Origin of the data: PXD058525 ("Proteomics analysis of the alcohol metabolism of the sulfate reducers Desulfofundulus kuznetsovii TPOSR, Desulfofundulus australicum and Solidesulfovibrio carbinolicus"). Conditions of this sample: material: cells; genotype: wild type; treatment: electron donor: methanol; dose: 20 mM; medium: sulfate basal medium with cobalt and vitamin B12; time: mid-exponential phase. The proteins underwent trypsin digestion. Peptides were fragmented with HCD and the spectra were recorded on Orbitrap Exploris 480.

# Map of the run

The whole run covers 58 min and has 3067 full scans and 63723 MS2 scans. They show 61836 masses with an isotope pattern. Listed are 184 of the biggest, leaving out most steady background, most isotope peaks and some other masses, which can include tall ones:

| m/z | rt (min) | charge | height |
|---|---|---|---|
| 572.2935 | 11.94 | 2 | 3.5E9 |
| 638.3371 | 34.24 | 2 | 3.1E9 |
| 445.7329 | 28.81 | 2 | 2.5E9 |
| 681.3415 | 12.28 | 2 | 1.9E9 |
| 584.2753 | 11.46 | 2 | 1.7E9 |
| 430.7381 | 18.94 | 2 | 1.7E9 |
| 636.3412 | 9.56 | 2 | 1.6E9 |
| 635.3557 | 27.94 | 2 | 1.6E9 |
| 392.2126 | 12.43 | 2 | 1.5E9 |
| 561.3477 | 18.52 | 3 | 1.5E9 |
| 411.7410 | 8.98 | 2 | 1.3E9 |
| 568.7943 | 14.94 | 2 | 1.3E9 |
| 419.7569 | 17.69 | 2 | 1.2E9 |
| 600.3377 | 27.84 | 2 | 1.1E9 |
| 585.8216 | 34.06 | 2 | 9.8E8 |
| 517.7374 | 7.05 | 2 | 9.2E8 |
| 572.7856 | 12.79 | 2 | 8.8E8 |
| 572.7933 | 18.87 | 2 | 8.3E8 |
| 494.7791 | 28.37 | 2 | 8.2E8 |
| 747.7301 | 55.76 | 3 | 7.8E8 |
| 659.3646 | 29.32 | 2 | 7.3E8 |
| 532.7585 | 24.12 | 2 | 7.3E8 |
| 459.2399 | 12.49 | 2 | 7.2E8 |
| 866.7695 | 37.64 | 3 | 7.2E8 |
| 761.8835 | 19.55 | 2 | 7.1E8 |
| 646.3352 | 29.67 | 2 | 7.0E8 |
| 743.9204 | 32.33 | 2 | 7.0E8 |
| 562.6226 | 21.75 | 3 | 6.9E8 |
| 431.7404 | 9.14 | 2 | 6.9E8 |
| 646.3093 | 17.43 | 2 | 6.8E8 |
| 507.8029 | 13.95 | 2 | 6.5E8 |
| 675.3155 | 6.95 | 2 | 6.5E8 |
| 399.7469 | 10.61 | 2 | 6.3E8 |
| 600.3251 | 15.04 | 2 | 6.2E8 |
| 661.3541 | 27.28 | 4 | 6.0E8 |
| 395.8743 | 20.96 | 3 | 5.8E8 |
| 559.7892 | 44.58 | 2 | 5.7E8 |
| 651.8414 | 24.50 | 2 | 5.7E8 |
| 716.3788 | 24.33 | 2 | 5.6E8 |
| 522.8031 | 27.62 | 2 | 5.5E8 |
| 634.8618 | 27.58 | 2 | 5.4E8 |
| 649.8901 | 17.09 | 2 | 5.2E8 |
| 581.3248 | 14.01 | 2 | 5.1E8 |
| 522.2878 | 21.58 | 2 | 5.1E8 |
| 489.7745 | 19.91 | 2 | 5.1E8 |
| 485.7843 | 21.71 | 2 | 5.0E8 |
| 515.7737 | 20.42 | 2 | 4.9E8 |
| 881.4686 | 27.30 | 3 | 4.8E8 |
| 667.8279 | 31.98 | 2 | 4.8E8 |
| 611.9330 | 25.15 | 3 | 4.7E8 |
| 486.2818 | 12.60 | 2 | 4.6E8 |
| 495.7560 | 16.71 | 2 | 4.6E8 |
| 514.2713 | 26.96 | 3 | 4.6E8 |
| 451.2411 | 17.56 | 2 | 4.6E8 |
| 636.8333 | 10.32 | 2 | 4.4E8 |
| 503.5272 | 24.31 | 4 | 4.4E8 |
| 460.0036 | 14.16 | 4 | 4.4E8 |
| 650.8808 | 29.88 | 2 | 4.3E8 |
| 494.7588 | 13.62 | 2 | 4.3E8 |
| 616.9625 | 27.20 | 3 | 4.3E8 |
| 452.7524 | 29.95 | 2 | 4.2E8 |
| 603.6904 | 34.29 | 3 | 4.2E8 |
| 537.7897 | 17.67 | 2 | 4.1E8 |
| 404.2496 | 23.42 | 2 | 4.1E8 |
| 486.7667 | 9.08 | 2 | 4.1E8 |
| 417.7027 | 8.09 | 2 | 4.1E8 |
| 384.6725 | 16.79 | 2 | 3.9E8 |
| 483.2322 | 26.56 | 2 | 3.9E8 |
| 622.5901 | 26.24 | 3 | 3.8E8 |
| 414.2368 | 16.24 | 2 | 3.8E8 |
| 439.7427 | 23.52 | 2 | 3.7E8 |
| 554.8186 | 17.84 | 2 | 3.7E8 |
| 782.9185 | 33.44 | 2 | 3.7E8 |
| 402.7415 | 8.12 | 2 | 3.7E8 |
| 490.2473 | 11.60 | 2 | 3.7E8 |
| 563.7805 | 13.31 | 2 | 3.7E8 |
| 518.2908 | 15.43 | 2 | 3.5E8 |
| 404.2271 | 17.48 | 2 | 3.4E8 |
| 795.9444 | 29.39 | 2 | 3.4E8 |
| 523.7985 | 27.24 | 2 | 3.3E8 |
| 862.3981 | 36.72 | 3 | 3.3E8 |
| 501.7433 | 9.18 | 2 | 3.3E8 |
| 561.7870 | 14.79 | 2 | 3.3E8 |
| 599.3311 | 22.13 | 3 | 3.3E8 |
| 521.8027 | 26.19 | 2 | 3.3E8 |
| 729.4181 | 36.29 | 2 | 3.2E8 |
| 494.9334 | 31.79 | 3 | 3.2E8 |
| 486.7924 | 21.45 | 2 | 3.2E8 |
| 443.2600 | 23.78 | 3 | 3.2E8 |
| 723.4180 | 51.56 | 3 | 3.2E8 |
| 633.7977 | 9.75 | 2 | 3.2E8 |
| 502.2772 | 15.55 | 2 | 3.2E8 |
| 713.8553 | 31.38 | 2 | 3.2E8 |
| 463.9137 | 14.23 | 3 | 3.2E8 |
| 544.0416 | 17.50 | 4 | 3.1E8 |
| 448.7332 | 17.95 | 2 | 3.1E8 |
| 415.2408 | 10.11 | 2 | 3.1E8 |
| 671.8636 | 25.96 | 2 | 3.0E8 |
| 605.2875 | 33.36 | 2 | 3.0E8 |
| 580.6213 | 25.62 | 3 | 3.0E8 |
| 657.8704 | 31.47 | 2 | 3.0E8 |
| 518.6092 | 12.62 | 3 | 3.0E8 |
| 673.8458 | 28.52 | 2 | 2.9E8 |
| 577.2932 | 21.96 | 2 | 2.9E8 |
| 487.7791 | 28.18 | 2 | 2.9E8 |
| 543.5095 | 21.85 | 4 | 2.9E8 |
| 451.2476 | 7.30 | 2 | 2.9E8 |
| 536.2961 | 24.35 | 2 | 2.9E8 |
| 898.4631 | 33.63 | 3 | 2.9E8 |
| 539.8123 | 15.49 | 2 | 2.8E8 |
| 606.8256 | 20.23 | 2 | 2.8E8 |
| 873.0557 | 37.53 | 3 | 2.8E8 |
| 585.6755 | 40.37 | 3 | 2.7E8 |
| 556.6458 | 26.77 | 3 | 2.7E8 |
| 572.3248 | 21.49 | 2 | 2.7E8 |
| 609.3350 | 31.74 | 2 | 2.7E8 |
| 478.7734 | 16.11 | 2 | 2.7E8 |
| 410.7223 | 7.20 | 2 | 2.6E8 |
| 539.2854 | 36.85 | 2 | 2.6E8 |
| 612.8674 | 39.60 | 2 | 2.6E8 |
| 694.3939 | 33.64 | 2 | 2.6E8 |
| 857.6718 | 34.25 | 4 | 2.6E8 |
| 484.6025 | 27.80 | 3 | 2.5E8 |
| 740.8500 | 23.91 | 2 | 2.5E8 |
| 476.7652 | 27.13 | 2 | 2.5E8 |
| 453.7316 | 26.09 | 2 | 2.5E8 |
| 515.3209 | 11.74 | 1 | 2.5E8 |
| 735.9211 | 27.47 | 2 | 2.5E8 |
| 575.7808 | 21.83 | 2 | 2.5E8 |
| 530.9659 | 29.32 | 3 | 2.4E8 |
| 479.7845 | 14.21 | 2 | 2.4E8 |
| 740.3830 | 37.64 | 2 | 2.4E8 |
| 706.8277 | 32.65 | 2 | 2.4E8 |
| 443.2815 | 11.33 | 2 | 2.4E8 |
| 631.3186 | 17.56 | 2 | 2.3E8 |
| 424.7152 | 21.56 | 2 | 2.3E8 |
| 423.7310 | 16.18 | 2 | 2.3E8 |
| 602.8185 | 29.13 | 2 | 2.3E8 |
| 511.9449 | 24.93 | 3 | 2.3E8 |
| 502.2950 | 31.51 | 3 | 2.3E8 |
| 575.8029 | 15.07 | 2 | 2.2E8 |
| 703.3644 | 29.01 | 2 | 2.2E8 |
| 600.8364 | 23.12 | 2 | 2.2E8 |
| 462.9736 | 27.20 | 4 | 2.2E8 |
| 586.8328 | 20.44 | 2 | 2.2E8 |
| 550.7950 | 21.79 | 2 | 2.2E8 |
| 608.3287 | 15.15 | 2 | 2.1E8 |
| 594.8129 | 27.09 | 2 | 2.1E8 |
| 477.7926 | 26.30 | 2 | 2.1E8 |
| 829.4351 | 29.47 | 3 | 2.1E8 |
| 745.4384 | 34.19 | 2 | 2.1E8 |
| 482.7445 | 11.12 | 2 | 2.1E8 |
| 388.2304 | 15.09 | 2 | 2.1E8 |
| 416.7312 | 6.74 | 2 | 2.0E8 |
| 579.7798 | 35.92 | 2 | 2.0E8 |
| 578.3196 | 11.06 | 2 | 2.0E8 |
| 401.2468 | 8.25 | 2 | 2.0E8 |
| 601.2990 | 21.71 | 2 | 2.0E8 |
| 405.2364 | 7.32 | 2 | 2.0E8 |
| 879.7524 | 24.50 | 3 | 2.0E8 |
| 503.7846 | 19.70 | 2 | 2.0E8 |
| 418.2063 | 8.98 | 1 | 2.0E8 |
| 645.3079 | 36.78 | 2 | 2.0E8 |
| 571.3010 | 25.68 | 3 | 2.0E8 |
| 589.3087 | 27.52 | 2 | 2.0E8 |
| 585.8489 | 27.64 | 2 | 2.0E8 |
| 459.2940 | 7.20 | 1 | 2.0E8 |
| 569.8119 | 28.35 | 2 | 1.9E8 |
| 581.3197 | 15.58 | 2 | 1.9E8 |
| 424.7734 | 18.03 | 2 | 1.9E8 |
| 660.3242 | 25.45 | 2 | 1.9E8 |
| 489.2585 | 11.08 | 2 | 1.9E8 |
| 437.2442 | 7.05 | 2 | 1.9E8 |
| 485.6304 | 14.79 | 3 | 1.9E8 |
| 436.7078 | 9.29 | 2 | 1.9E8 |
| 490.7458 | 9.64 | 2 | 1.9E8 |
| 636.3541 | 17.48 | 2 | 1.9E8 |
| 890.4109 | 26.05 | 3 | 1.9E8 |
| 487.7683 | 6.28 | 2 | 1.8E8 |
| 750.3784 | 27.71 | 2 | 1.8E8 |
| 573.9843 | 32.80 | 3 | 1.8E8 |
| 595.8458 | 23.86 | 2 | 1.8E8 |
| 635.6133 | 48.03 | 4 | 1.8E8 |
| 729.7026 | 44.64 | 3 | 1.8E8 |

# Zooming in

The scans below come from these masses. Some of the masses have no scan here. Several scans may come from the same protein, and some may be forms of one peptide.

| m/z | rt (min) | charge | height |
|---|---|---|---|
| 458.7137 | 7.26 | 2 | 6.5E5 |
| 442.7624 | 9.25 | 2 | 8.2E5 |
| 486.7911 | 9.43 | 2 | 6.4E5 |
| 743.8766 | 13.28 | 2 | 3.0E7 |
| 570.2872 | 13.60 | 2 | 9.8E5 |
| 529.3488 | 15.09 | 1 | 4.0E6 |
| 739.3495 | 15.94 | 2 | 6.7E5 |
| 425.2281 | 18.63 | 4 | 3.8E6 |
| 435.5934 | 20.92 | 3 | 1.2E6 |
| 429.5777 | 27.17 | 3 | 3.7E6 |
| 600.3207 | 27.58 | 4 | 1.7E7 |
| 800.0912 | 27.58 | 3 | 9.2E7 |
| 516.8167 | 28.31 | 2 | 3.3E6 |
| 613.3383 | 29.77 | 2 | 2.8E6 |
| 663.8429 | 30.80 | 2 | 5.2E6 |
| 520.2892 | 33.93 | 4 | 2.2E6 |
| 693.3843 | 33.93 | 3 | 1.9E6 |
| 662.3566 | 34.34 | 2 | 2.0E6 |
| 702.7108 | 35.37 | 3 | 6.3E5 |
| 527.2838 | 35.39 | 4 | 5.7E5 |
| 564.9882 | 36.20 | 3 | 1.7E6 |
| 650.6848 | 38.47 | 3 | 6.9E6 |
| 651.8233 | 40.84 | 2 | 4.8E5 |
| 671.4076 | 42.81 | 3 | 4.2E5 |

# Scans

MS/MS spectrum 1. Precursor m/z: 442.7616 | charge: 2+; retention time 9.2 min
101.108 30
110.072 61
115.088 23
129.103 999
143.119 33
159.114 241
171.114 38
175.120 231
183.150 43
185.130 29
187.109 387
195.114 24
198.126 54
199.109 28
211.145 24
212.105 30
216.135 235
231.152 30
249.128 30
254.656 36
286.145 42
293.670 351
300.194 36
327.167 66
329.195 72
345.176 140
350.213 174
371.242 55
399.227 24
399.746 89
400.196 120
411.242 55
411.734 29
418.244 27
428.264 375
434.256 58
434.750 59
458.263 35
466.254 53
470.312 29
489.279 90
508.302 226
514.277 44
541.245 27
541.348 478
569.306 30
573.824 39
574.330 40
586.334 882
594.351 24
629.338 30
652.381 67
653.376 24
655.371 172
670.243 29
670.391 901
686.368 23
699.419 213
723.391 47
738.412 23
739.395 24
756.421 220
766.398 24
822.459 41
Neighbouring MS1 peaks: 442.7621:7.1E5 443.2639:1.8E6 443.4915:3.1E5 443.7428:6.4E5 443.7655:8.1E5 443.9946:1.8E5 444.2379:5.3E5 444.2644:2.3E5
Marked peaks: 175.120 [y1 +R], 508.302 [y4 +PHV], 254.656 [y4++], 655.371 [y5 +F], 756.421 [y6 +T], 738.412 [y6-H2O], 739.395 [y6-NH3], 101.108 [a1], 110.072 [immonium H]
Leading candidate: KTFPHVR, 90%

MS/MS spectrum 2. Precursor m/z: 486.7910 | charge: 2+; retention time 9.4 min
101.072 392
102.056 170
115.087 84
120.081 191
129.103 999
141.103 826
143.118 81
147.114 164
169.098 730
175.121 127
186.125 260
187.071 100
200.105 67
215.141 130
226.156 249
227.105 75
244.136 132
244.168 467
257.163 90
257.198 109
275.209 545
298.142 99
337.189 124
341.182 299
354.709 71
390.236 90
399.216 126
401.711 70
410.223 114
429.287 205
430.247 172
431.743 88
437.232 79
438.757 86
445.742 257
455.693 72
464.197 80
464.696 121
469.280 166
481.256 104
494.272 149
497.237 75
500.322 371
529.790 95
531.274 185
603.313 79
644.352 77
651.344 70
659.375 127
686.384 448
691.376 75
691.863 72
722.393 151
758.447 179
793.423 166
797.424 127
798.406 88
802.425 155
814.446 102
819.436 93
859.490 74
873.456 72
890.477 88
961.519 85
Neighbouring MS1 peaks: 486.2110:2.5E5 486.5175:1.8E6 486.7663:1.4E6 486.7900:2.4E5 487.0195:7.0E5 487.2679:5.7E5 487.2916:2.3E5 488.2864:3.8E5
Marked peaks: 147.114 [y1 +K], 244.168 [y2 +P], 531.274 [y5 +GET], 659.375 [y6 +K], 758.447 [y7 +V], 859.490 [y8 +T], 430.247 [y8++], 215.141 [b2 +IT], 129.103 [y1-H2O], 226.156 [y2-H2O], 102.056 [immonium E]
Leading candidate: ITVKGETPK, 90%

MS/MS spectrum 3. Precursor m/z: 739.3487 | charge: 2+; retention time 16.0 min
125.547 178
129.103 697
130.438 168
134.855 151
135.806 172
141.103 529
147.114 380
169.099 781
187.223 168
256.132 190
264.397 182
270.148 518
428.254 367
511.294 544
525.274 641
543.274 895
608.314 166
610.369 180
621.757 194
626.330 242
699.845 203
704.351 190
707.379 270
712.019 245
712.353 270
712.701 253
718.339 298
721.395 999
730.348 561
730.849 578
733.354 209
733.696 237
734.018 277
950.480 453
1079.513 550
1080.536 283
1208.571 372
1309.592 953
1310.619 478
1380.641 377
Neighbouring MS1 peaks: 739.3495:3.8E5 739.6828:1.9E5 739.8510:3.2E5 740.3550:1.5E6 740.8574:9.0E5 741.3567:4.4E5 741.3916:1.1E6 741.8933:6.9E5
Marked peaks: 147.114 [y1 +K], 707.379 [y6], 950.480 [y8 +NE], 1079.513 [y9 +E], 1208.571 [y10 +E], 1309.592 [y11 +T], 1380.641 [y12 +A], 169.099 [b2 +PA], 270.148 [b3 +T], 129.103 [y1-H2O], 141.103 [a2], 730.348 [precursor-H2O++], 730.849 [precursor-NH3++]
Leading candidate: PATEENESQMTLK, 99%

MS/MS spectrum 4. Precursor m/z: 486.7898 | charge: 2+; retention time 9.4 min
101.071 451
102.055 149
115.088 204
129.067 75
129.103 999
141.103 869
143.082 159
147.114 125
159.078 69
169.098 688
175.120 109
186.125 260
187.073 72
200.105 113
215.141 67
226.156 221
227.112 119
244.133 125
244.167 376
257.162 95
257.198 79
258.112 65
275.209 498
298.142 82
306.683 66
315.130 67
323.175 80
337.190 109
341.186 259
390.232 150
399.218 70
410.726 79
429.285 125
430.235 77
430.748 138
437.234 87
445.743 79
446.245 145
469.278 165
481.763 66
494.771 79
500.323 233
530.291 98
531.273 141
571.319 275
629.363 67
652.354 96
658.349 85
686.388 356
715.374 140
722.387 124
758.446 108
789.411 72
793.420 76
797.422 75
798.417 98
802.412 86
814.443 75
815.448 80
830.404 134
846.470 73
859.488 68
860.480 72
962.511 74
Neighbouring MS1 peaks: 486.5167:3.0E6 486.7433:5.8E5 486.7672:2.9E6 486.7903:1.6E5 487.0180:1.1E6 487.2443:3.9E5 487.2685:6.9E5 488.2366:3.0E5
The same precursor as scan 2 and at about the same time. Shared peaks include scan 2's b2, y1, y2, y5, y7 and y8.
Marked peaks: 147.114 [y1 +K], 244.167 [y2 +P], 531.273 [y5 +GET], 758.446 [y7 +VK], 859.488 [y8 +T], 215.141 [b2 +IT], 129.103 [y1-H2O], 226.156 [y2-H2O], 102.055 [immonium E]
Leading candidate: ITVKGETPK, 70%
Further peaks fit a co-eluting peptide: AADGSPVAER (2+), giving 143.082 [b2], 175.120 [y1], 258.112 [b3], 315.130 [b4], 571.319 [y5], 715.374 [y7], 830.404 [y8]

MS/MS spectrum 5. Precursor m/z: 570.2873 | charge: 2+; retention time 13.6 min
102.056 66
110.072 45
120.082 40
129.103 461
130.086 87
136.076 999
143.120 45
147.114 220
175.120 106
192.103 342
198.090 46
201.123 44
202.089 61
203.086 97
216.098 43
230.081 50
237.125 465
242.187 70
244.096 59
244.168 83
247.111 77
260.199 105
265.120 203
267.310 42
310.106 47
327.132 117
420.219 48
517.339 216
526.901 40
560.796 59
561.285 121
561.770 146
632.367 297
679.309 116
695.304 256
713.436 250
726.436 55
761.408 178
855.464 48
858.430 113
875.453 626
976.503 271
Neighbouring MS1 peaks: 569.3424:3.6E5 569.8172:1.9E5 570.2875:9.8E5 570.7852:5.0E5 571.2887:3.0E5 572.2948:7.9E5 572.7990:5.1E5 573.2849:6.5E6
Marked peaks: 147.114 [y1 +K], 260.199 [y2 +I], 517.339 [y5 +GTV], 632.367 [y6 +D], 761.408 [y7 +E], 875.453 [y8 +N], 976.503 [y9 +T], 265.120 [b2 +YT], 129.103 [y1-H2O], 130.086 [y1-NH3], 242.187 [y2-H2O], 858.430 [y8-NH3], 247.111 [b2-H2O], 237.125 [a2], 561.285 [precursor-H2O++], 561.770 [precursor-NH3++], 198.090 [internal-TN-H2O], 201.123 [internal-TV], 216.098 [internal-TN], 244.096 [internal-NE], 102.056 [immonium E], 136.076 [immonium Y]
Leading candidate: YTNEDGTVIK, 99%

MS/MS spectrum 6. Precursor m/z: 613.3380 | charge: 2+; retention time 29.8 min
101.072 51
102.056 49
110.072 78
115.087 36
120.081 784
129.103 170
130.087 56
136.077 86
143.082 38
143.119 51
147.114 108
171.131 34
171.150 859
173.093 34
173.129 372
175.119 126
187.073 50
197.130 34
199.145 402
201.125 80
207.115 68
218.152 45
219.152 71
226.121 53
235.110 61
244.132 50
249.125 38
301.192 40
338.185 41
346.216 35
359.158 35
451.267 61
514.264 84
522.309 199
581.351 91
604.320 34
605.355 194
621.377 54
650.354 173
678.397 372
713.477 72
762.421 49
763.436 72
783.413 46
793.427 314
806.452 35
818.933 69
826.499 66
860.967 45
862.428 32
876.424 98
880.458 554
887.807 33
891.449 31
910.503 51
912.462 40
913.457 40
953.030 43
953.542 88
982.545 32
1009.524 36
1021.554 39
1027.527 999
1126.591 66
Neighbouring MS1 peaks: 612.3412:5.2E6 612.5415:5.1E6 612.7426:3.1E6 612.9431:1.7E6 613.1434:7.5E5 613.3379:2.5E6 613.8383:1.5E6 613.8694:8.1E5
Marked peaks: 175.119 [y1 +R], 338.185 [y2 +Y], 451.267 [y3 +L], 522.309 [y4 +A], 621.377 [y5 +V], 678.397 [y6 +G], 793.427 [y7 +D], 880.458 [y8 +S], 1027.527 [y9 +F], 514.264 [y9++], 1126.591 [y10 +V], 199.145 [b2 +VV], 346.216 [b3 +F], 1009.524 [y9-H2O], 171.150 [a2], 207.115 [internal-FS-CO], 235.110 [internal-FS], 359.158 [internal-SDGV], 120.081 [immonium F], 136.077 [immonium Y]
Leading candidate: VVFSDGVALYR, 99%

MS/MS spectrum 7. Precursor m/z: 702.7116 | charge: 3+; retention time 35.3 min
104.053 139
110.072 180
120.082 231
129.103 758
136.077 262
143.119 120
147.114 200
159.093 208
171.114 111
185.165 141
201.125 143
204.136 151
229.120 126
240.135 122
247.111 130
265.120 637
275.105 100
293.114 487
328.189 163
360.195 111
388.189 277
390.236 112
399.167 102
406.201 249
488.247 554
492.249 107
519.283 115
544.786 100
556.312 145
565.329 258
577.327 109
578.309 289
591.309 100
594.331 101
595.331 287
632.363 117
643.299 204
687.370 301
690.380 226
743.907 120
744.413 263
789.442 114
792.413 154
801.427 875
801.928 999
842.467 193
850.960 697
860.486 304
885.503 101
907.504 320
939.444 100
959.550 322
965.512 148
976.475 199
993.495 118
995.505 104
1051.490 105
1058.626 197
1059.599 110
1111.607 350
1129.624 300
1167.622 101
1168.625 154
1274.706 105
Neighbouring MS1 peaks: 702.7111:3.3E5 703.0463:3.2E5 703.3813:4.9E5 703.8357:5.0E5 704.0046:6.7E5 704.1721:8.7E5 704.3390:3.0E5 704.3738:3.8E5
Marked peaks: 147.114 [y1 +K], 204.136 [y2 +G], 690.380 [y6], 789.442 [y7 +V], 860.486 [y8 +A], 959.550 [y9 +V], 1058.626 [y10 +V], 565.329 [y11++ +A], 687.370 [y13++ +ED], 743.907 [y14++ +L], 801.427 [y15++ +D], 850.960 [y16++ +V], 907.504 [y17++ +L], 293.114 [b2 +EY], 406.201 [b3 +L], 129.103 [y1-H2O], 842.467 [y8-H2O], 792.413 [y15-H2O++], 275.105 [b2-H2O], 388.189 [b3-H2O], 265.120 [a2], 143.119 [internal-AV-CO], 171.114 [internal-AV], 201.125 [internal-DL-CO], 229.120 [internal-DL], 328.189 [internal-LVD], 136.077 [immonium Y], 801.928 [y15++ M+1]
Leading candidate: EYLVDLEDAVVAVKKDDGK, 99%

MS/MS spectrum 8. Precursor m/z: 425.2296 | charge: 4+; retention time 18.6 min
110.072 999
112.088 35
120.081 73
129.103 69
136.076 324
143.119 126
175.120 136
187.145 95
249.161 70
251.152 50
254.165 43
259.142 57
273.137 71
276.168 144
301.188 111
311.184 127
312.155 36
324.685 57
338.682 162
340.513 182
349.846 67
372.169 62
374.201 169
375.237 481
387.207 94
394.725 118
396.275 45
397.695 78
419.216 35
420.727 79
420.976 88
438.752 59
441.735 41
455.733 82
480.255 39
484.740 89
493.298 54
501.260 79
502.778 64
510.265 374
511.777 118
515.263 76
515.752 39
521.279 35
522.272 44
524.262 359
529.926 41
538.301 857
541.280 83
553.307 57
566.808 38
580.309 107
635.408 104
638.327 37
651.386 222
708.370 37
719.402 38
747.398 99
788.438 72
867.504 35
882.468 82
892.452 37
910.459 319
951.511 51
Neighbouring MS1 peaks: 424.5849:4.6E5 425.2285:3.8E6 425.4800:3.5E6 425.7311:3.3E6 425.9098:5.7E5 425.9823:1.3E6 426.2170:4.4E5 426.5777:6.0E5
Marked peaks: 175.120 [y1 +R], 276.168 [y2 +T], 375.237 [y3 +V], 538.301 [y4 +Y], 651.386 [y5 +L], 788.438 [y6 +H], 394.725 [y6++], 951.511 [y7 +Y], 511.777 [y8++ +A], 580.309 [y9++ +H], 387.207 [y9+++], 254.165 [b2 +RP], 311.184 [b3 +G], 338.682 [b6++ +IDH], 747.398 [b7 +A], 374.201 [b7++], 910.459 [b8 +Y], 455.733 [b8++], 524.262 [b9++ +H], 349.846 [b9+++], 259.142 [y2-NH3], 522.272 [b5-NH3], 892.452 [b8-H2O], 515.263 [b9-H2O++], 515.752 [b9-NH3++], 719.402 [a7], 882.468 [a8], 420.727 [precursor-H2O++++], 420.976 [precursor-NH3++++], 251.152 [internal-HL], 372.169 [internal-HAY], 110.072 [immonium H], 112.088 [immonium R-NH3], 136.076 [immonium Y]
Leading candidate: RPGIDHAYHLYVTR, 99%

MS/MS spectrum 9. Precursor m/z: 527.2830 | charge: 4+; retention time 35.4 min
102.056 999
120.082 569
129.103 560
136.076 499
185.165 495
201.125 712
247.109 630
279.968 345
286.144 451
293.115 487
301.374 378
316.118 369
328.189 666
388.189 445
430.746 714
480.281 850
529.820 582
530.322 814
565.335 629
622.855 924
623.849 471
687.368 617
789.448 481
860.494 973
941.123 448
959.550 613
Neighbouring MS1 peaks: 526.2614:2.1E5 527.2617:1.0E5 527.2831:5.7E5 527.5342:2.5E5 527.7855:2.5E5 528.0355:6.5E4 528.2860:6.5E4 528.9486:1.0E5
The same neutral mass as scan 7, at another charge and at about the same time. The peaks in common include scan 7's b2, y7, y8, y9, y11++ and y13++.
Marked peaks: 789.448 [y7], 860.494 [y8 +A], 430.746 [y8++], 959.550 [y9 +V], 480.281 [y9++], 529.820 [y10++ +V], 565.335 [y11++ +A], 622.855 [y12++ +D], 687.368 [y13++ +E], 293.115 [b2 +EY], 129.103 [y1-H2O], 388.189 [b3-H2O], 102.056 [a1], 328.189 [internal-LVD], 136.076 [immonium Y]
Leading candidate: EYLVDLEDAVVAVKKDDGK, 90%

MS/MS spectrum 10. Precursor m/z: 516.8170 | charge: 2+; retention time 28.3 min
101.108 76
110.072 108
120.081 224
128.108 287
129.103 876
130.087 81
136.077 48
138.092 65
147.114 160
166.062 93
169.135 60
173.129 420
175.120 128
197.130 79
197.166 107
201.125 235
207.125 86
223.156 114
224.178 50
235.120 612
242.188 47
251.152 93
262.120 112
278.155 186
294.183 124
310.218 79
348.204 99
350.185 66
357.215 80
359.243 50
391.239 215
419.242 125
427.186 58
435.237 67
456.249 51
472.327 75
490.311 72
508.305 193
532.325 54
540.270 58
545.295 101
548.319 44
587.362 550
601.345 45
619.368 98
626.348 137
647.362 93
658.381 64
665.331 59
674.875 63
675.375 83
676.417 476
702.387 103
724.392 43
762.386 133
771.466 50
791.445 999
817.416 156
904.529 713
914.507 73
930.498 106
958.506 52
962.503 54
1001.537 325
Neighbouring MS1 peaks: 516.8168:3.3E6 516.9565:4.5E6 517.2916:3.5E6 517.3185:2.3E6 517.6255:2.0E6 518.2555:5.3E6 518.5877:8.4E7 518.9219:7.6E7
Marked peaks: 175.120 [y1 +R], 359.243 [y3 +AL], 472.327 [y4 +L], 676.417 [y6 +GF], 791.445 [y7 +D], 904.529 [y8 +L], 242.188 [b2 +KL], 357.215 [b3 +D], 224.178 [b2-H2O], 101.108 [a1], 508.305 [precursor-NH3++], 120.081 [immonium F]
Leading candidate: KLDGFLALR, 99%

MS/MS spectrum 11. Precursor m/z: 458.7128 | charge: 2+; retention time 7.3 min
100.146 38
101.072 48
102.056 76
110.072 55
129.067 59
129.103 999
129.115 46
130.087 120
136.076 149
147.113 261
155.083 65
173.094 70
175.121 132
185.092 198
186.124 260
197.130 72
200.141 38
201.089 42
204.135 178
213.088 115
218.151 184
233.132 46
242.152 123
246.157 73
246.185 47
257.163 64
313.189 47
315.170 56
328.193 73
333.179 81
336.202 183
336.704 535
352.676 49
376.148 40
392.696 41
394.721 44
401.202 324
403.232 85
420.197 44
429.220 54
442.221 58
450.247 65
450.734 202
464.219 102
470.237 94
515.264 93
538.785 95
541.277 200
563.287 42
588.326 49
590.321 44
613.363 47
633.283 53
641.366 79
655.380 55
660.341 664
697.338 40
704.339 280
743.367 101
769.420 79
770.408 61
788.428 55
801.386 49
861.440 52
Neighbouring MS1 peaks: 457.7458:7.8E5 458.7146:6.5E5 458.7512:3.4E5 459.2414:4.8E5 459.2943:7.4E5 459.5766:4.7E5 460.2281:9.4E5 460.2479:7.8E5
Marked peaks: 147.113 [y1 +K], 204.135 [y2 +G], 333.179 [y3 +E], 470.237 [y4 +H], 541.277 [y5 +A], 704.339 [y6 +Y], 352.676 [y6++], 801.386 [y7 +P], 401.202 [y7++], 213.088 [b2 +DP], 376.148 [b3 +Y], 129.103 [y1-H2O], 130.087 [y1-NH3], 186.124 [y2-H2O], 315.170 [y3-H2O], 185.092 [a2], 102.056 [immonium E], 110.072 [immonium H], 136.076 [immonium Y]
Leading candidate: DPYAHEGK, 99%

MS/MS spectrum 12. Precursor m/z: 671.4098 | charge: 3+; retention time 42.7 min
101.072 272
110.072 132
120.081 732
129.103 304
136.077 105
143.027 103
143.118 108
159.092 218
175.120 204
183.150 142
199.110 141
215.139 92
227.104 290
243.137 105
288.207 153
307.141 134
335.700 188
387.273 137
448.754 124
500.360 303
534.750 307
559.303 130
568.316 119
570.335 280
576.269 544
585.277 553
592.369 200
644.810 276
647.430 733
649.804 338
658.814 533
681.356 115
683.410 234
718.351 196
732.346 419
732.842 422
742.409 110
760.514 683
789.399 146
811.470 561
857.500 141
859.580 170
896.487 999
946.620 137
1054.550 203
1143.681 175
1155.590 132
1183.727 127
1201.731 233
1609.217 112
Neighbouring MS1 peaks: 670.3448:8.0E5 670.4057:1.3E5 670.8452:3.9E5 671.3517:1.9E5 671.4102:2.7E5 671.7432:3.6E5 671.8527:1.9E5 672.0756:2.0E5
Marked peaks: 175.120 [y1 +R], 288.207 [y2 +I], 500.360 [y4 +VL], 647.430 [y5 +F], 760.514 [y6 +L], 859.580 [y7 +V], 946.620 [y8 +S], 1201.731 [y11 +PGT], 570.335 [b5], 683.410 [b6 +L], 811.470 [b7 +Q], 1183.727 [y11-H2O], 592.369 [y11-H2O++], 568.316 [b11-H2O++], 101.072 [immonium Q], 120.081 [immonium F]
Leading candidate: KLAEQLQPGTSVLFVLIR, 98%

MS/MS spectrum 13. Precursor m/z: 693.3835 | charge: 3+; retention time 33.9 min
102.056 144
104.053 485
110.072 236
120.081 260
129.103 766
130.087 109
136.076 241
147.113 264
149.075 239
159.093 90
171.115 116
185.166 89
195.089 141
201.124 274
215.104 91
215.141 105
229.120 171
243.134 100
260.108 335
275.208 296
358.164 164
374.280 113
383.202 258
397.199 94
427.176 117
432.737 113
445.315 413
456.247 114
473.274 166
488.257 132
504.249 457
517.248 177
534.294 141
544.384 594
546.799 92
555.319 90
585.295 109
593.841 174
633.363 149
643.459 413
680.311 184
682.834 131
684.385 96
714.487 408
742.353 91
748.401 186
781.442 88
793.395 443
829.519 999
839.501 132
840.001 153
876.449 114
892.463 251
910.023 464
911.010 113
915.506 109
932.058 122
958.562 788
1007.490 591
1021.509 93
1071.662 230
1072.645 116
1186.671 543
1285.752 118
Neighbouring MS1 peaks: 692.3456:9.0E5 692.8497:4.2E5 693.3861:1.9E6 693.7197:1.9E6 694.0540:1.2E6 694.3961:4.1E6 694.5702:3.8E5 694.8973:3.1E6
Marked peaks: 147.113 [y1 +K], 275.208 [y2 +K], 374.280 [y3 +V], 445.315 [y4 +A], 544.384 [y5 +V], 643.459 [y6 +V], 714.487 [y7 +A], 829.519 [y8 +D], 958.562 [y9 +E], 1186.671 [y11 +DL], 593.841 [y11++], 1285.752 [y12 +V], 781.442 [y14++ +YL], 910.023 [y16++ +KE], 260.108 [b2 +MQ], 517.248 [b4 +KE], 680.311 [b5 +Y], 793.395 [b6 +L], 397.199 [b6++], 892.463 [b7 +V], 1007.490 [b8 +D], 504.249 [b8++], 682.834 [b11++ +LED], 129.103 [y1-H2O], 130.087 [y1-NH3], 171.115 [internal-AV], 201.124 [internal-DL-CO], 215.104 [internal-VD], 215.141 [internal-LE-CO], 229.120 [internal-DL], 243.134 [internal-LE], 358.164 [internal-DLE], 534.294 [internal-KEYL], 102.056 [immonium E], 104.053 [immonium M], 136.076 [immonium Y]
Leading candidate: MQKEYLVDLEDAVVAVKK, 99%

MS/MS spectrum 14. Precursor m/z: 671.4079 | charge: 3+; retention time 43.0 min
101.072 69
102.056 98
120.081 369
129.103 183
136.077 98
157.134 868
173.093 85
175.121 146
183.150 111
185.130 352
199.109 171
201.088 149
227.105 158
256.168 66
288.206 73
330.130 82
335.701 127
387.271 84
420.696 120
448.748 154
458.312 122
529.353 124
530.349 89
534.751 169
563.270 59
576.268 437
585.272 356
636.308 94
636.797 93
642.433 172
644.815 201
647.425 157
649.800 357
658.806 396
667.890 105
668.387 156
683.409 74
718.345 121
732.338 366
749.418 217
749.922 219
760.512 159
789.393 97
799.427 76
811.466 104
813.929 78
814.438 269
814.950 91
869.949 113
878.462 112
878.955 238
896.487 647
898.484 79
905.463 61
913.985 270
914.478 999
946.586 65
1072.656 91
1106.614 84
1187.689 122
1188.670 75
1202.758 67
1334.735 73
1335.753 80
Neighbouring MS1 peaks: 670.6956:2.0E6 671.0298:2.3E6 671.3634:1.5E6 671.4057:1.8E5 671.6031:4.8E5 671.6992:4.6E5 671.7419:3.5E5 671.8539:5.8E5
Same precursor as scan 12 and at about the same time. The peaks in common include that scan's b6, b7, y1, y2, y5 and y6.
Marked peaks: 175.121 [y1 +R], 288.206 [y2 +I], 647.425 [y5 +FVL], 760.512 [y6 +L], 683.409 [b6], 811.466 [b7 +Q], 101.072 [immonium Q], 102.056 [immonium E], 120.081 [immonium F]
Leading candidate: KLAEQLQPGTSVLFVLIR, 90%

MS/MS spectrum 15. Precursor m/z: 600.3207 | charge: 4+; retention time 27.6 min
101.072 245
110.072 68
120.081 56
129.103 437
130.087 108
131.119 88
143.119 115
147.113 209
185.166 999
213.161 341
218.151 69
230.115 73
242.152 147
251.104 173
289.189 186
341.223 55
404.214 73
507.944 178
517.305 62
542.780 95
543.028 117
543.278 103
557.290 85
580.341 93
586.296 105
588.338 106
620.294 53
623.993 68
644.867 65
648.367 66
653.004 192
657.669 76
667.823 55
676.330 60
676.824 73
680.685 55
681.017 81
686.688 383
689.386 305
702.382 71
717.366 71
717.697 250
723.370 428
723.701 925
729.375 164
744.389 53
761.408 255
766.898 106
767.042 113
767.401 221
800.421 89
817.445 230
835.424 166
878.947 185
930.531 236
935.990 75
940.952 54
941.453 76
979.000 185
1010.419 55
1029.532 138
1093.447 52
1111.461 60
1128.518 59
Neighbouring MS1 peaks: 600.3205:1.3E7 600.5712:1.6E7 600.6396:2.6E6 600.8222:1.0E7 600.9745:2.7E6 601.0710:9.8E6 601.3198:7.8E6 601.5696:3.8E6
Marked peaks: 147.113 [y1 +K], 218.151 [y2 +A], 289.189 [y3 +A], 404.214 [y4 +D], 517.305 [y5 +L], 588.338 [y6 +A], 689.386 [y7 +T], 817.445 [y8 +Q], 930.531 [y9 +L], 580.341 [y11++ +TK], 644.867 [y12++ +E], 702.382 [y13++ +D], 766.898 [y14++ +E], 835.424 [y15++ +H], 557.290 [y15+++], 878.947 [y16++ +S], 586.296 [y16+++], 623.993 [y17+++ +L], 979.000 [y18++ +S], 653.004 [y18+++], 1029.532 [y19++ +T], 686.688 [y19+++], 729.375 [y20+++ +Q], 213.161 [b2 +VL], 341.223 [b3 +Q], 620.294 [b11++], 129.103 [y1-H2O], 130.087 [y1-NH3], 800.421 [y8-NH3], 185.166 [a2], 230.115 [internal-QT], 242.152 [internal-LQ], 101.072 [immonium Q], 110.072 [immonium H]
Leading candidate: VLQTSLSHEDETKLQTALDAAK, 99%

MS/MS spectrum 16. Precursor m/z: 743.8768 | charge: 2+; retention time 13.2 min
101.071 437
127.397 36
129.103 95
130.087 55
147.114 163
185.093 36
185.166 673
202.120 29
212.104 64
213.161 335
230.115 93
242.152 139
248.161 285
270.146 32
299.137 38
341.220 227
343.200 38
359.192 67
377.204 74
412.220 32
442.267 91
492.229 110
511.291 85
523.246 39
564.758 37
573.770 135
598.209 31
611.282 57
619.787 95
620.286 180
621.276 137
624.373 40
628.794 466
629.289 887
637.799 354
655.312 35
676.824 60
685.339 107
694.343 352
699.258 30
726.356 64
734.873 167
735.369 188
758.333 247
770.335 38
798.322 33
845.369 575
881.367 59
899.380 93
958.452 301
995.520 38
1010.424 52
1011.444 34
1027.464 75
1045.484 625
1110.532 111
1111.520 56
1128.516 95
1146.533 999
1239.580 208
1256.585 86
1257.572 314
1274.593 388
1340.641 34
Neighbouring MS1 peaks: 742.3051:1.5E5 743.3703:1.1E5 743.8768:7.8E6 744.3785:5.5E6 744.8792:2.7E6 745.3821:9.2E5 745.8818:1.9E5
Compared with scan 15, this peptide measures about 911.51 Da lighter. Shared peaks include that scan's b2, b3 and y1. Shifted by that mass, divided by the ion's charge: that scan's y18++ to 523.246 (y9++ here), y19++ to 573.770 (y10++ here).
Marked peaks: 147.114 [y1 +K], 248.161 [y2 +T], 377.204 [y3 +E], 492.229 [y4 +D], 621.276 [y5 +E], 758.333 [y6 +H], 845.369 [y7 +S], 958.452 [y8 +L], 1045.484 [y9 +S], 523.246 [y9++], 1146.533 [y10 +T], 573.770 [y10++], 1274.593 [y11 +Q], 637.799 [y11++], 694.343 [y12++ +L], 213.161 [b2 +VL], 341.220 [b3 +Q], 442.267 [b4 +T], 995.520 [b9], 1239.580 [b11 +DE], 1340.641 [b12 +T], 129.103 [y1-H2O], 130.087 [y1-NH3], 359.192 [y3-H2O], 1128.516 [y10-H2O], 1256.585 [y11-H2O], 1257.572 [y11-NH3], 628.794 [y11-H2O++], 629.289 [y11-NH3++], 685.339 [y12-H2O++], 511.291 [b5-H2O], 624.373 [b6-H2O], 185.166 [a2], 734.873 [precursor-H2O++], 735.369 [precursor-NH3++], 202.120 [internal-QT-CO], 212.104 [internal-QT-H2O], 230.115 [internal-QT], 242.152 [internal-LQ], 343.200 [internal-LQT], 101.071 [immonium Q]
Leading candidate: VLQTSLSHEDETK, 99%

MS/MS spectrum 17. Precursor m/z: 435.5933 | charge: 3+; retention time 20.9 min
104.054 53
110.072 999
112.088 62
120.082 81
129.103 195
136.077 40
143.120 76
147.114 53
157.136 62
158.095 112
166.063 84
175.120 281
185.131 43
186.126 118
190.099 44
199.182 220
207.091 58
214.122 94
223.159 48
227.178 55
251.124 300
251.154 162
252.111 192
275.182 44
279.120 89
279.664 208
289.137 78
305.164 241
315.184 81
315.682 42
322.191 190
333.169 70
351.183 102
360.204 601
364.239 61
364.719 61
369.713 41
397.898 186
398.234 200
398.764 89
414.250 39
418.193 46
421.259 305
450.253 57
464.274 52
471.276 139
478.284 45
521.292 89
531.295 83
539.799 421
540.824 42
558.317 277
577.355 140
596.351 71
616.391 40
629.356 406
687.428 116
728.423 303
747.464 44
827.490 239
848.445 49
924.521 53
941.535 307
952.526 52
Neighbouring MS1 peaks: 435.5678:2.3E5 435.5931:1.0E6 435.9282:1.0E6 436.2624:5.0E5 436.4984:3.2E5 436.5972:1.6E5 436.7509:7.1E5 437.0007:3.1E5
Marked peaks: 175.120 [y1 +R], 322.191 [y2 +F], 421.259 [y3 +V], 558.317 [y4 +H], 279.664 [y4++], 629.356 [y5 +A], 315.184 [y5++], 728.423 [y6 +V], 364.719 [y6++], 827.490 [y7 +V], 414.250 [y7++], 941.535 [y8 +N], 471.276 [y8++], 539.799 [y9++ +H], 360.204 [y9+++], 596.351 [y10++ +L], 397.898 [y10+++], 227.178 [b2 +IL], 364.239 [b3 +H], 478.284 [b4 +N], 577.355 [b5 +V], 747.464 [b7 +VA], 158.095 [y1-NH3], 305.164 [y2-NH3], 924.521 [y8-NH3], 531.295 [y9-NH3++], 199.182 [a2], 186.126 [internal-NV-CO], 214.122 [internal-NV], 223.159 [internal-LH-CO], 251.154 [internal-LH], 252.111 [internal-HN], 351.183 [internal-HNV], 450.253 [internal-HNVV], 110.072 [immonium H], 112.088 [immonium R-NH3], 120.082 [immonium F], 398.234 [y10+++ M+1]
Leading candidate: ILHNVVAHVFR, 99%

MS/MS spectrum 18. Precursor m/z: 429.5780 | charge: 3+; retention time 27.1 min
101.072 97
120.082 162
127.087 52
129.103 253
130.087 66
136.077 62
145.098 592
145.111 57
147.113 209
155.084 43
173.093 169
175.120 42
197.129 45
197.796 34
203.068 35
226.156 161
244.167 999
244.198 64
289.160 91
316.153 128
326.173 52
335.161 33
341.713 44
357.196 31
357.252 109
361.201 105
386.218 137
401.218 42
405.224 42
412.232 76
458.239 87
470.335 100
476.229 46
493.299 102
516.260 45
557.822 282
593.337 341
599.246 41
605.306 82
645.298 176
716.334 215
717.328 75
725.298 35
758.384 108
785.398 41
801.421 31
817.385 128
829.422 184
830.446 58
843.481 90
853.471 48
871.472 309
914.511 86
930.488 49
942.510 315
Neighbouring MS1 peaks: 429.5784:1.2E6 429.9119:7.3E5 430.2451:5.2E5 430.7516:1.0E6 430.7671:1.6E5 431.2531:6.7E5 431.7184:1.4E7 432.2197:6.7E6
Marked peaks: 147.113 [y1 +K], 244.167 [y2 +P], 357.252 [y3 +L], 470.335 [y4 +I], 341.713 [y6++ +PD], 493.299 [y8++ +RF], 557.822 [y9++ +E], 593.337 [y10++ +A], 173.093 [b2 +TA], 458.239 [b4 +ER], 605.306 [b5 +F], 817.385 [b7 +PD], 129.103 [y1-H2O], 130.087 [y1-NH3], 226.156 [y2-H2O], 155.084 [b2-H2O], 145.098 [a2], 326.173 [internal-PDI], 516.260 [internal-RFPD], 120.082 [immonium F]
Leading candidate: TAERFPDILPK, 99%

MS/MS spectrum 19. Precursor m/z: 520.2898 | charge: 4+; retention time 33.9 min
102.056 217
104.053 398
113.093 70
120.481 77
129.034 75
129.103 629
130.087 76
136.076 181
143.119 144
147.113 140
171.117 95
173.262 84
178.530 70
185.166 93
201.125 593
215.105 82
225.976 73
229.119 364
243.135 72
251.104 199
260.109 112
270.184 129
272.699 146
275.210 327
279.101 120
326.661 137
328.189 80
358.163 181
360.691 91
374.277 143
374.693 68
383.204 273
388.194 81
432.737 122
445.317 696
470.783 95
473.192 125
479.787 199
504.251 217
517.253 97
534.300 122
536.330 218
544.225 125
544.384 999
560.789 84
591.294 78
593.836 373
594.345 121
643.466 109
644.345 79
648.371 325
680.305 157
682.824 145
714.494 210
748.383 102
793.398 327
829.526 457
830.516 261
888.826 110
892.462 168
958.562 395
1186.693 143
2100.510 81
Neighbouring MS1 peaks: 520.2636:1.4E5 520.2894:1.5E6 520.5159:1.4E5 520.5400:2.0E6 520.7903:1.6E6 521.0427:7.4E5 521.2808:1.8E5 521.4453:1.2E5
The same neutral mass as scan 13, at another charge and at about the same time. Recurring here: that scan's y4, y5, y6, y7, y8, y9, y11 and y11++.
Marked peaks: 147.113 [y1 +K], 275.210 [y2 +K], 374.277 [y3 +V], 445.317 [y4 +A], 544.384 [y5 +V], 272.699 [y5++], 643.466 [y6 +V], 714.494 [y7 +A], 829.526 [y8 +D], 958.562 [y9 +E], 479.787 [y9++], 536.330 [y10++ +L], 1186.693 [y11 +D], 593.836 [y11++], 260.109 [b2 +MQ], 388.194 [b3 +K], 517.253 [b4 +E], 680.305 [b5 +Y], 793.398 [b6 +L], 892.462 [b7 +V], 504.251 [b8++ +D], 560.789 [b9++ +L], 682.824 [b11++ +ED], 129.103 [y1-H2O], 130.087 [y1-NH3], 470.783 [y9-H2O++], 201.125 [internal-DL-CO], 215.105 [internal-VD], 229.119 [internal-DL], 243.135 [internal-LE], 270.184 [internal-AVV], 328.189 [internal-LVD], 358.163 [internal-DLE], 473.192 [internal-DLED], 102.056 [immonium E], 104.053 [immonium M], 136.076 [immonium Y]
Leading candidate: MQKEYLVDLEDAVVAVKK, 99%

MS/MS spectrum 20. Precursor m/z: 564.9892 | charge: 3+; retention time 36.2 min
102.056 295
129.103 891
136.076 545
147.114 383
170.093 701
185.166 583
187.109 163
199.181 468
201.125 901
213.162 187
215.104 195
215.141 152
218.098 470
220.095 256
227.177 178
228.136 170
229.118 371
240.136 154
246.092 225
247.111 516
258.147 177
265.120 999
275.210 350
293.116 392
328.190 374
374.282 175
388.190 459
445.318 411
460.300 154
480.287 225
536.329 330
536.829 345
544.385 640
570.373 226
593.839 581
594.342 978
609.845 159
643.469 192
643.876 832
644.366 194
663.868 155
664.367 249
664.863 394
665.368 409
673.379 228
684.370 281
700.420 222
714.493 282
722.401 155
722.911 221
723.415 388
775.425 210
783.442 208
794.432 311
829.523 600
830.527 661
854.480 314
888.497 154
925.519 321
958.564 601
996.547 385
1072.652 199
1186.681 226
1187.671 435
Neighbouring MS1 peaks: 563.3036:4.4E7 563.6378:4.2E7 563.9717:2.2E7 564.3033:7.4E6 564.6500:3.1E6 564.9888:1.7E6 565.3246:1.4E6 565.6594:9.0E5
Marked peaks: 147.114 [y1 +K], 275.210 [y2 +K], 374.282 [y3 +V], 445.318 [y4 +A], 544.385 [y5 +V], 714.493 [y7 +AV], 829.523 [y8 +D], 958.564 [y9 +E], 536.329 [y10++ +L], 1186.681 [y11 +D], 593.839 [y11++], 293.116 [b2 +EY], 129.103 [y1-H2O], 388.190 [b3-H2O], 102.056 [a1], 265.120 [a2], 328.190 [internal-LVD], 136.076 [immonium Y], 536.829 [y10++ M+1], 594.342 [y11++ M+1], 830.527 [y8 M+1]
Leading candidate: EYLVDLEDAVVAVKK via the M+2 peak, 99%

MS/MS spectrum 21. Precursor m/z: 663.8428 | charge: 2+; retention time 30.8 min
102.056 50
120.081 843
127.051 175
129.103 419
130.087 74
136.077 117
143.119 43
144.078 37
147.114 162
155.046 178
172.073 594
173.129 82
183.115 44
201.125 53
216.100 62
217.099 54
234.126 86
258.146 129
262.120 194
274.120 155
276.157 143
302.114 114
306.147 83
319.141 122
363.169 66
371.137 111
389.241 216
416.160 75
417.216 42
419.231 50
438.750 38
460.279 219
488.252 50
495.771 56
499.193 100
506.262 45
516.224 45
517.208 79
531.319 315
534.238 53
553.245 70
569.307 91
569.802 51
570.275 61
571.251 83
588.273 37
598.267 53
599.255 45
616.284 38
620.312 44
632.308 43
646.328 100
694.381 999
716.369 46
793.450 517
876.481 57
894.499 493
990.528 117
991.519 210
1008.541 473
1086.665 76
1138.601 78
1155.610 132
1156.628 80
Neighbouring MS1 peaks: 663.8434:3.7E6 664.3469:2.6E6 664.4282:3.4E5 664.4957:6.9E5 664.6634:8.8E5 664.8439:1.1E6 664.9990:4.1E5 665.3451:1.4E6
Marked peaks: 147.114 [y1 +K], 276.157 [y2 +E], 389.241 [y3 +L], 460.279 [y4 +A], 531.319 [y5 +A], 694.381 [y6 +Y], 793.450 [y7 +V], 894.499 [y8 +T], 1008.541 [y9 +N], 1155.610 [y10 +F], 172.073 [b2 +GN], 319.141 [b3 +F], 534.238 [b5 +NT], 129.103 [y1-H2O], 130.087 [y1-NH3], 258.146 [y2-H2O], 876.481 [y8-H2O], 438.750 [y8-H2O++], 990.528 [y9-H2O], 991.519 [y9-NH3], 495.771 [y9-H2O++], 569.307 [y10-H2O++], 569.802 [y10-NH3++], 155.046 [b2-NH3], 302.114 [b3-NH3], 416.160 [b4-NH3], 516.224 [b5-H2O], 517.208 [b5-NH3], 144.078 [a2], 173.129 [internal-TV-CO], 183.115 [internal-TV-H2O], 201.125 [internal-TV], 216.100 [internal-NT], 234.126 [internal-NF-CO], 262.120 [internal-NF], 306.147 [internal-YAA], 363.169 [internal-FNT], 419.231 [internal-YAAL], 102.056 [immonium E], 120.081 [immonium F], 136.077 [immonium Y]
Leading candidate: GNFNTVYAALEK, 99%

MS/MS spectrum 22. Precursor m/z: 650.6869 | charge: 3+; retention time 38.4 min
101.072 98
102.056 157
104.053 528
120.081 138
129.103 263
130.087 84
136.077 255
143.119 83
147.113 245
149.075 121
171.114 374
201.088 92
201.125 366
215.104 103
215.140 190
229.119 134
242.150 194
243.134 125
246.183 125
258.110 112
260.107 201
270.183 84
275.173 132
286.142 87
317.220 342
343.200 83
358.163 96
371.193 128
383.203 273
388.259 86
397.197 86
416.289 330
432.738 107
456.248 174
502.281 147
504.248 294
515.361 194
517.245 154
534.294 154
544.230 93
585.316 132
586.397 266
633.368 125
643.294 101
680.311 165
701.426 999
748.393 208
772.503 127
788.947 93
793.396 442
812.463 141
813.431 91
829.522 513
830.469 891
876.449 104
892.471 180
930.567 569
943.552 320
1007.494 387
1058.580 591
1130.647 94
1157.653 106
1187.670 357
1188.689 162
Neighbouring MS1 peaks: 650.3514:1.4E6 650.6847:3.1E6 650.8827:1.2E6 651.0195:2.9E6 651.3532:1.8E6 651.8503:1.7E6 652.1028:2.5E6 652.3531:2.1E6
Compared with scan 13, the neutral mass is about 128.09 Da lighter. Recurring here: scan 13's b4, b5, b6, b6++, b7, b8, b8++ and y1. Shifted by that mass: that scan's y3 to 246.183 (y2 here), y4 to 317.220 (y3 here), y5 to 416.289 (y4 here), y6 to 515.361 (y5 here), y7 to 586.397 (y6 here).
Marked peaks: 147.113 [y1 +K], 246.183 [y2 +V], 317.220 [y3 +A], 416.289 [y4 +V], 515.361 [y5 +V], 586.397 [y6 +A], 701.426 [y7 +D], 830.469 [y8 +E], 943.552 [y9 +L], 1058.580 [y10 +D], 1157.653 [y11 +V], 260.107 [b2 +MQ], 517.245 [b4 +KE], 680.311 [b5 +Y], 793.396 [b6 +L], 397.197 [b6++], 892.471 [b7 +V], 1007.494 [b8 +D], 504.248 [b8++], 129.103 [y1-H2O], 130.087 [y1-NH3], 812.463 [y8-H2O], 813.431 [y8-NH3], 201.125 [internal-DL-CO], 215.104 [internal-VD], 215.140 [internal-LE-CO], 229.119 [internal-DL], 243.134 [internal-LE], 270.183 [internal-AVV], 286.142 [internal-DAV], 358.163 [internal-DLE], 534.294 [internal-KEYL], 101.072 [immonium Q], 102.056 [immonium E], 104.053 [immonium M], 136.077 [immonium Y]
Leading candidate: MQKEYLVDLEDAVVAVK, 99%
Further peaks fit a co-eluting peptide: IGAETGASILLGAK (2+), giving 171.114 [b2], 242.150 [b3], 275.173 [y3], 371.193 [b4], 388.259 [y4], 829.522 [y9], 930.567 [y10], 1130.647 [y12], 1187.670 [y13]

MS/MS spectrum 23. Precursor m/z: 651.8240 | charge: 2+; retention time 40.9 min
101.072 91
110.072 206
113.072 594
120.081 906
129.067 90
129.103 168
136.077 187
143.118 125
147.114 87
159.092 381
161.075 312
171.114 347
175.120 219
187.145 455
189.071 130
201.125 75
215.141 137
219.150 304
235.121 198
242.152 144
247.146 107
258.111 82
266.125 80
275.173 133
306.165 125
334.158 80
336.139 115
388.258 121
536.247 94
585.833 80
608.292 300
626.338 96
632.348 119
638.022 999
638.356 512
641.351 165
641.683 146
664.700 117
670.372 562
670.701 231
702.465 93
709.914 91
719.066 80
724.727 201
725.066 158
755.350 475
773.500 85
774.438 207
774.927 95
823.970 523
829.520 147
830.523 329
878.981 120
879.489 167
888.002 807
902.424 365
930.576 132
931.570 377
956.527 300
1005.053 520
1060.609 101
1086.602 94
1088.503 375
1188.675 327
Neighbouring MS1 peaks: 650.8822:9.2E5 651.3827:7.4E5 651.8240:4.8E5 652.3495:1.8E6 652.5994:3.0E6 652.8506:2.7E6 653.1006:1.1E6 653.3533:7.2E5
Marked peaks: 175.120 [y1 +R], 306.165 [y2 +M], 608.292 [y6], 755.350 [y7 +F], 902.424 [y8 +F], 1088.503 [y9 +W], 215.141 [b2 +TI], 536.247 [y9-NH3++], 187.145 [a2], 120.081 [immonium F], 159.092 [immonium W]
Leading candidate: TIWFFGGSTMR, 99%
Further peaks fit a co-eluting peptide: IGAETGASILLGAK (2+), giving 147.114 [y1], 171.114 [b2], 242.152 [b3], 275.173 [y3], 388.258 [y4], 829.520 [y9]

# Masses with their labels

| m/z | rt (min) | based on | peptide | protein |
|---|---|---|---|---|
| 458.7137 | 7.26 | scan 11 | DPYAHEGK | SGNH/GDSL hydrolase family protein (A0A4P6HF74) |
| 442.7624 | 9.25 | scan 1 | KTFPHVR | SGNH/GDSL hydrolase family protein (A0A4P6HF74) |
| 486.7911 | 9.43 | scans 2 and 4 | ITVKGETPK | Ig-like domain (Group 3) (A0A1M4S7Z5) |
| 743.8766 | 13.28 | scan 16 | VLQTSLSHEDETK | DUF1269 domain-containing protein (A0A4P6HMQ2) |
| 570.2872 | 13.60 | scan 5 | YTNEDGTVIK | Ig-like domain (Group 3) (A0A1M4S7Z5) |
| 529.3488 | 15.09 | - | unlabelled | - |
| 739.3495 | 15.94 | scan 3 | PATEENESQMTLK | Ig-like domain (Group 3) (A0A1M4S7Z5) |
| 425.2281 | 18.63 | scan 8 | RPGIDHAYHLYVTR | pseC |
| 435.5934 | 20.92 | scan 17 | ILHNVVAHVFR | Crp/Fnr family transcriptional regulator (A0A4P6HFH2) |
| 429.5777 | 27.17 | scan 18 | TAERFPDILPK | Crp/Fnr family transcriptional regulator (A0A4P6HFH2) |
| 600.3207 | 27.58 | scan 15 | VLQTSLSHEDETKLQTALDAAK | DUF1269 domain-containing protein (A0A4P6HMQ2) |
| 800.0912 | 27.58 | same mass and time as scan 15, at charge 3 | VLQTSLSHEDETKLQTALDAAK | DUF1269 domain-containing protein (A0A4P6HMQ2) |
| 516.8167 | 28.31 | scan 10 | KLDGFLALR | pseC |
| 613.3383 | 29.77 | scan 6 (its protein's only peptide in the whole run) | VVFSDGVALYR | Uncharacterized protein (A0A4P6HUD3) (rests on one peptide) |
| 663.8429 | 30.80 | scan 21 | GNFNTVYAALEK | SGNH/GDSL hydrolase family protein (A0A4P6HF74) |
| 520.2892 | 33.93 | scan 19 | MQKEYLVDLEDAVVAVKK | DUF1269 domain-containing protein (A0A4P6HMQ2) |
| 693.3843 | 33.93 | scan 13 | MQKEYLVDLEDAVVAVKK | DUF1269 domain-containing protein (A0A4P6HMQ2) |
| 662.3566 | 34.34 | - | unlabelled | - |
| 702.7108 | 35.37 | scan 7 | EYLVDLEDAVVAVKKDDGK | DUF1269 domain-containing protein (A0A4P6HMQ2) |
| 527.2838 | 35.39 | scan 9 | EYLVDLEDAVVAVKKDDGK | DUF1269 domain-containing protein (A0A4P6HMQ2) |
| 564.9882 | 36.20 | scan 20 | EYLVDLEDAVVAVKK via the M+2 peak | DUF1269 domain-containing protein (A0A4P6HMQ2) |
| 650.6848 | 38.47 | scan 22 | MQKEYLVDLEDAVVAVK | DUF1269 domain-containing protein (A0A4P6HMQ2) |
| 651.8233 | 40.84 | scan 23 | TIWFFGGSTMR | SGNH/GDSL hydrolase family protein (A0A4P6HF74) |
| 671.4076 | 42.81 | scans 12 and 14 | KLAEQLQPGTSVLFVLIR | DUF1269 domain-containing protein (A0A4P6HMQ2) |

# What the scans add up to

- Scans 1, 11, 21 and 23: 4 peptides of SGNH/GDSL hydrolase family protein (C3Y92_00185, A0A4P6HF74, Solidesulfovibrio carbinolicus). These scans cover residues 79-89, 166-173 and 281-299 of its 361 residues.
- Scans 2, 3 and 5: 3 peptides of Ig-like domain (Group 3) (SAMN02745218_00006, A0A1M4S7Z5, Desulfofundulus australicus). These scans cover residues 290-299, 303-311 and 549-561 of its 860 residues. Scan 4 may belong here too.
- Scans 7, 9, 12, 13, 14, 15, 16, 19, 20 and 22: 7 peptides of DUF1269 domain-containing protein (C3Y92_15090, A0A4P6HMQ2, Solidesulfovibrio carbinolicus). These scans cover residues 25-46, 106-123 and 141-162 of its 165 residues.
- Scans 8 and 10: 2 peptides of UDP-4-amino-4, 6-dideoxy-N-acetyl-beta-L-altrosamine transaminase (pseC, A0A4P6HSE7, Solidesulfovibrio carbinolicus). These scans cover residues 253-261 and 284-297 of its 382 residues.
- Scans 17 and 18: 2 peptides of Crp/Fnr family transcriptional regulator (C3Y92_01060, A0A4P6HFH2, Solidesulfovibrio carbinolicus). These scans cover residues 131-152 of its 177 residues.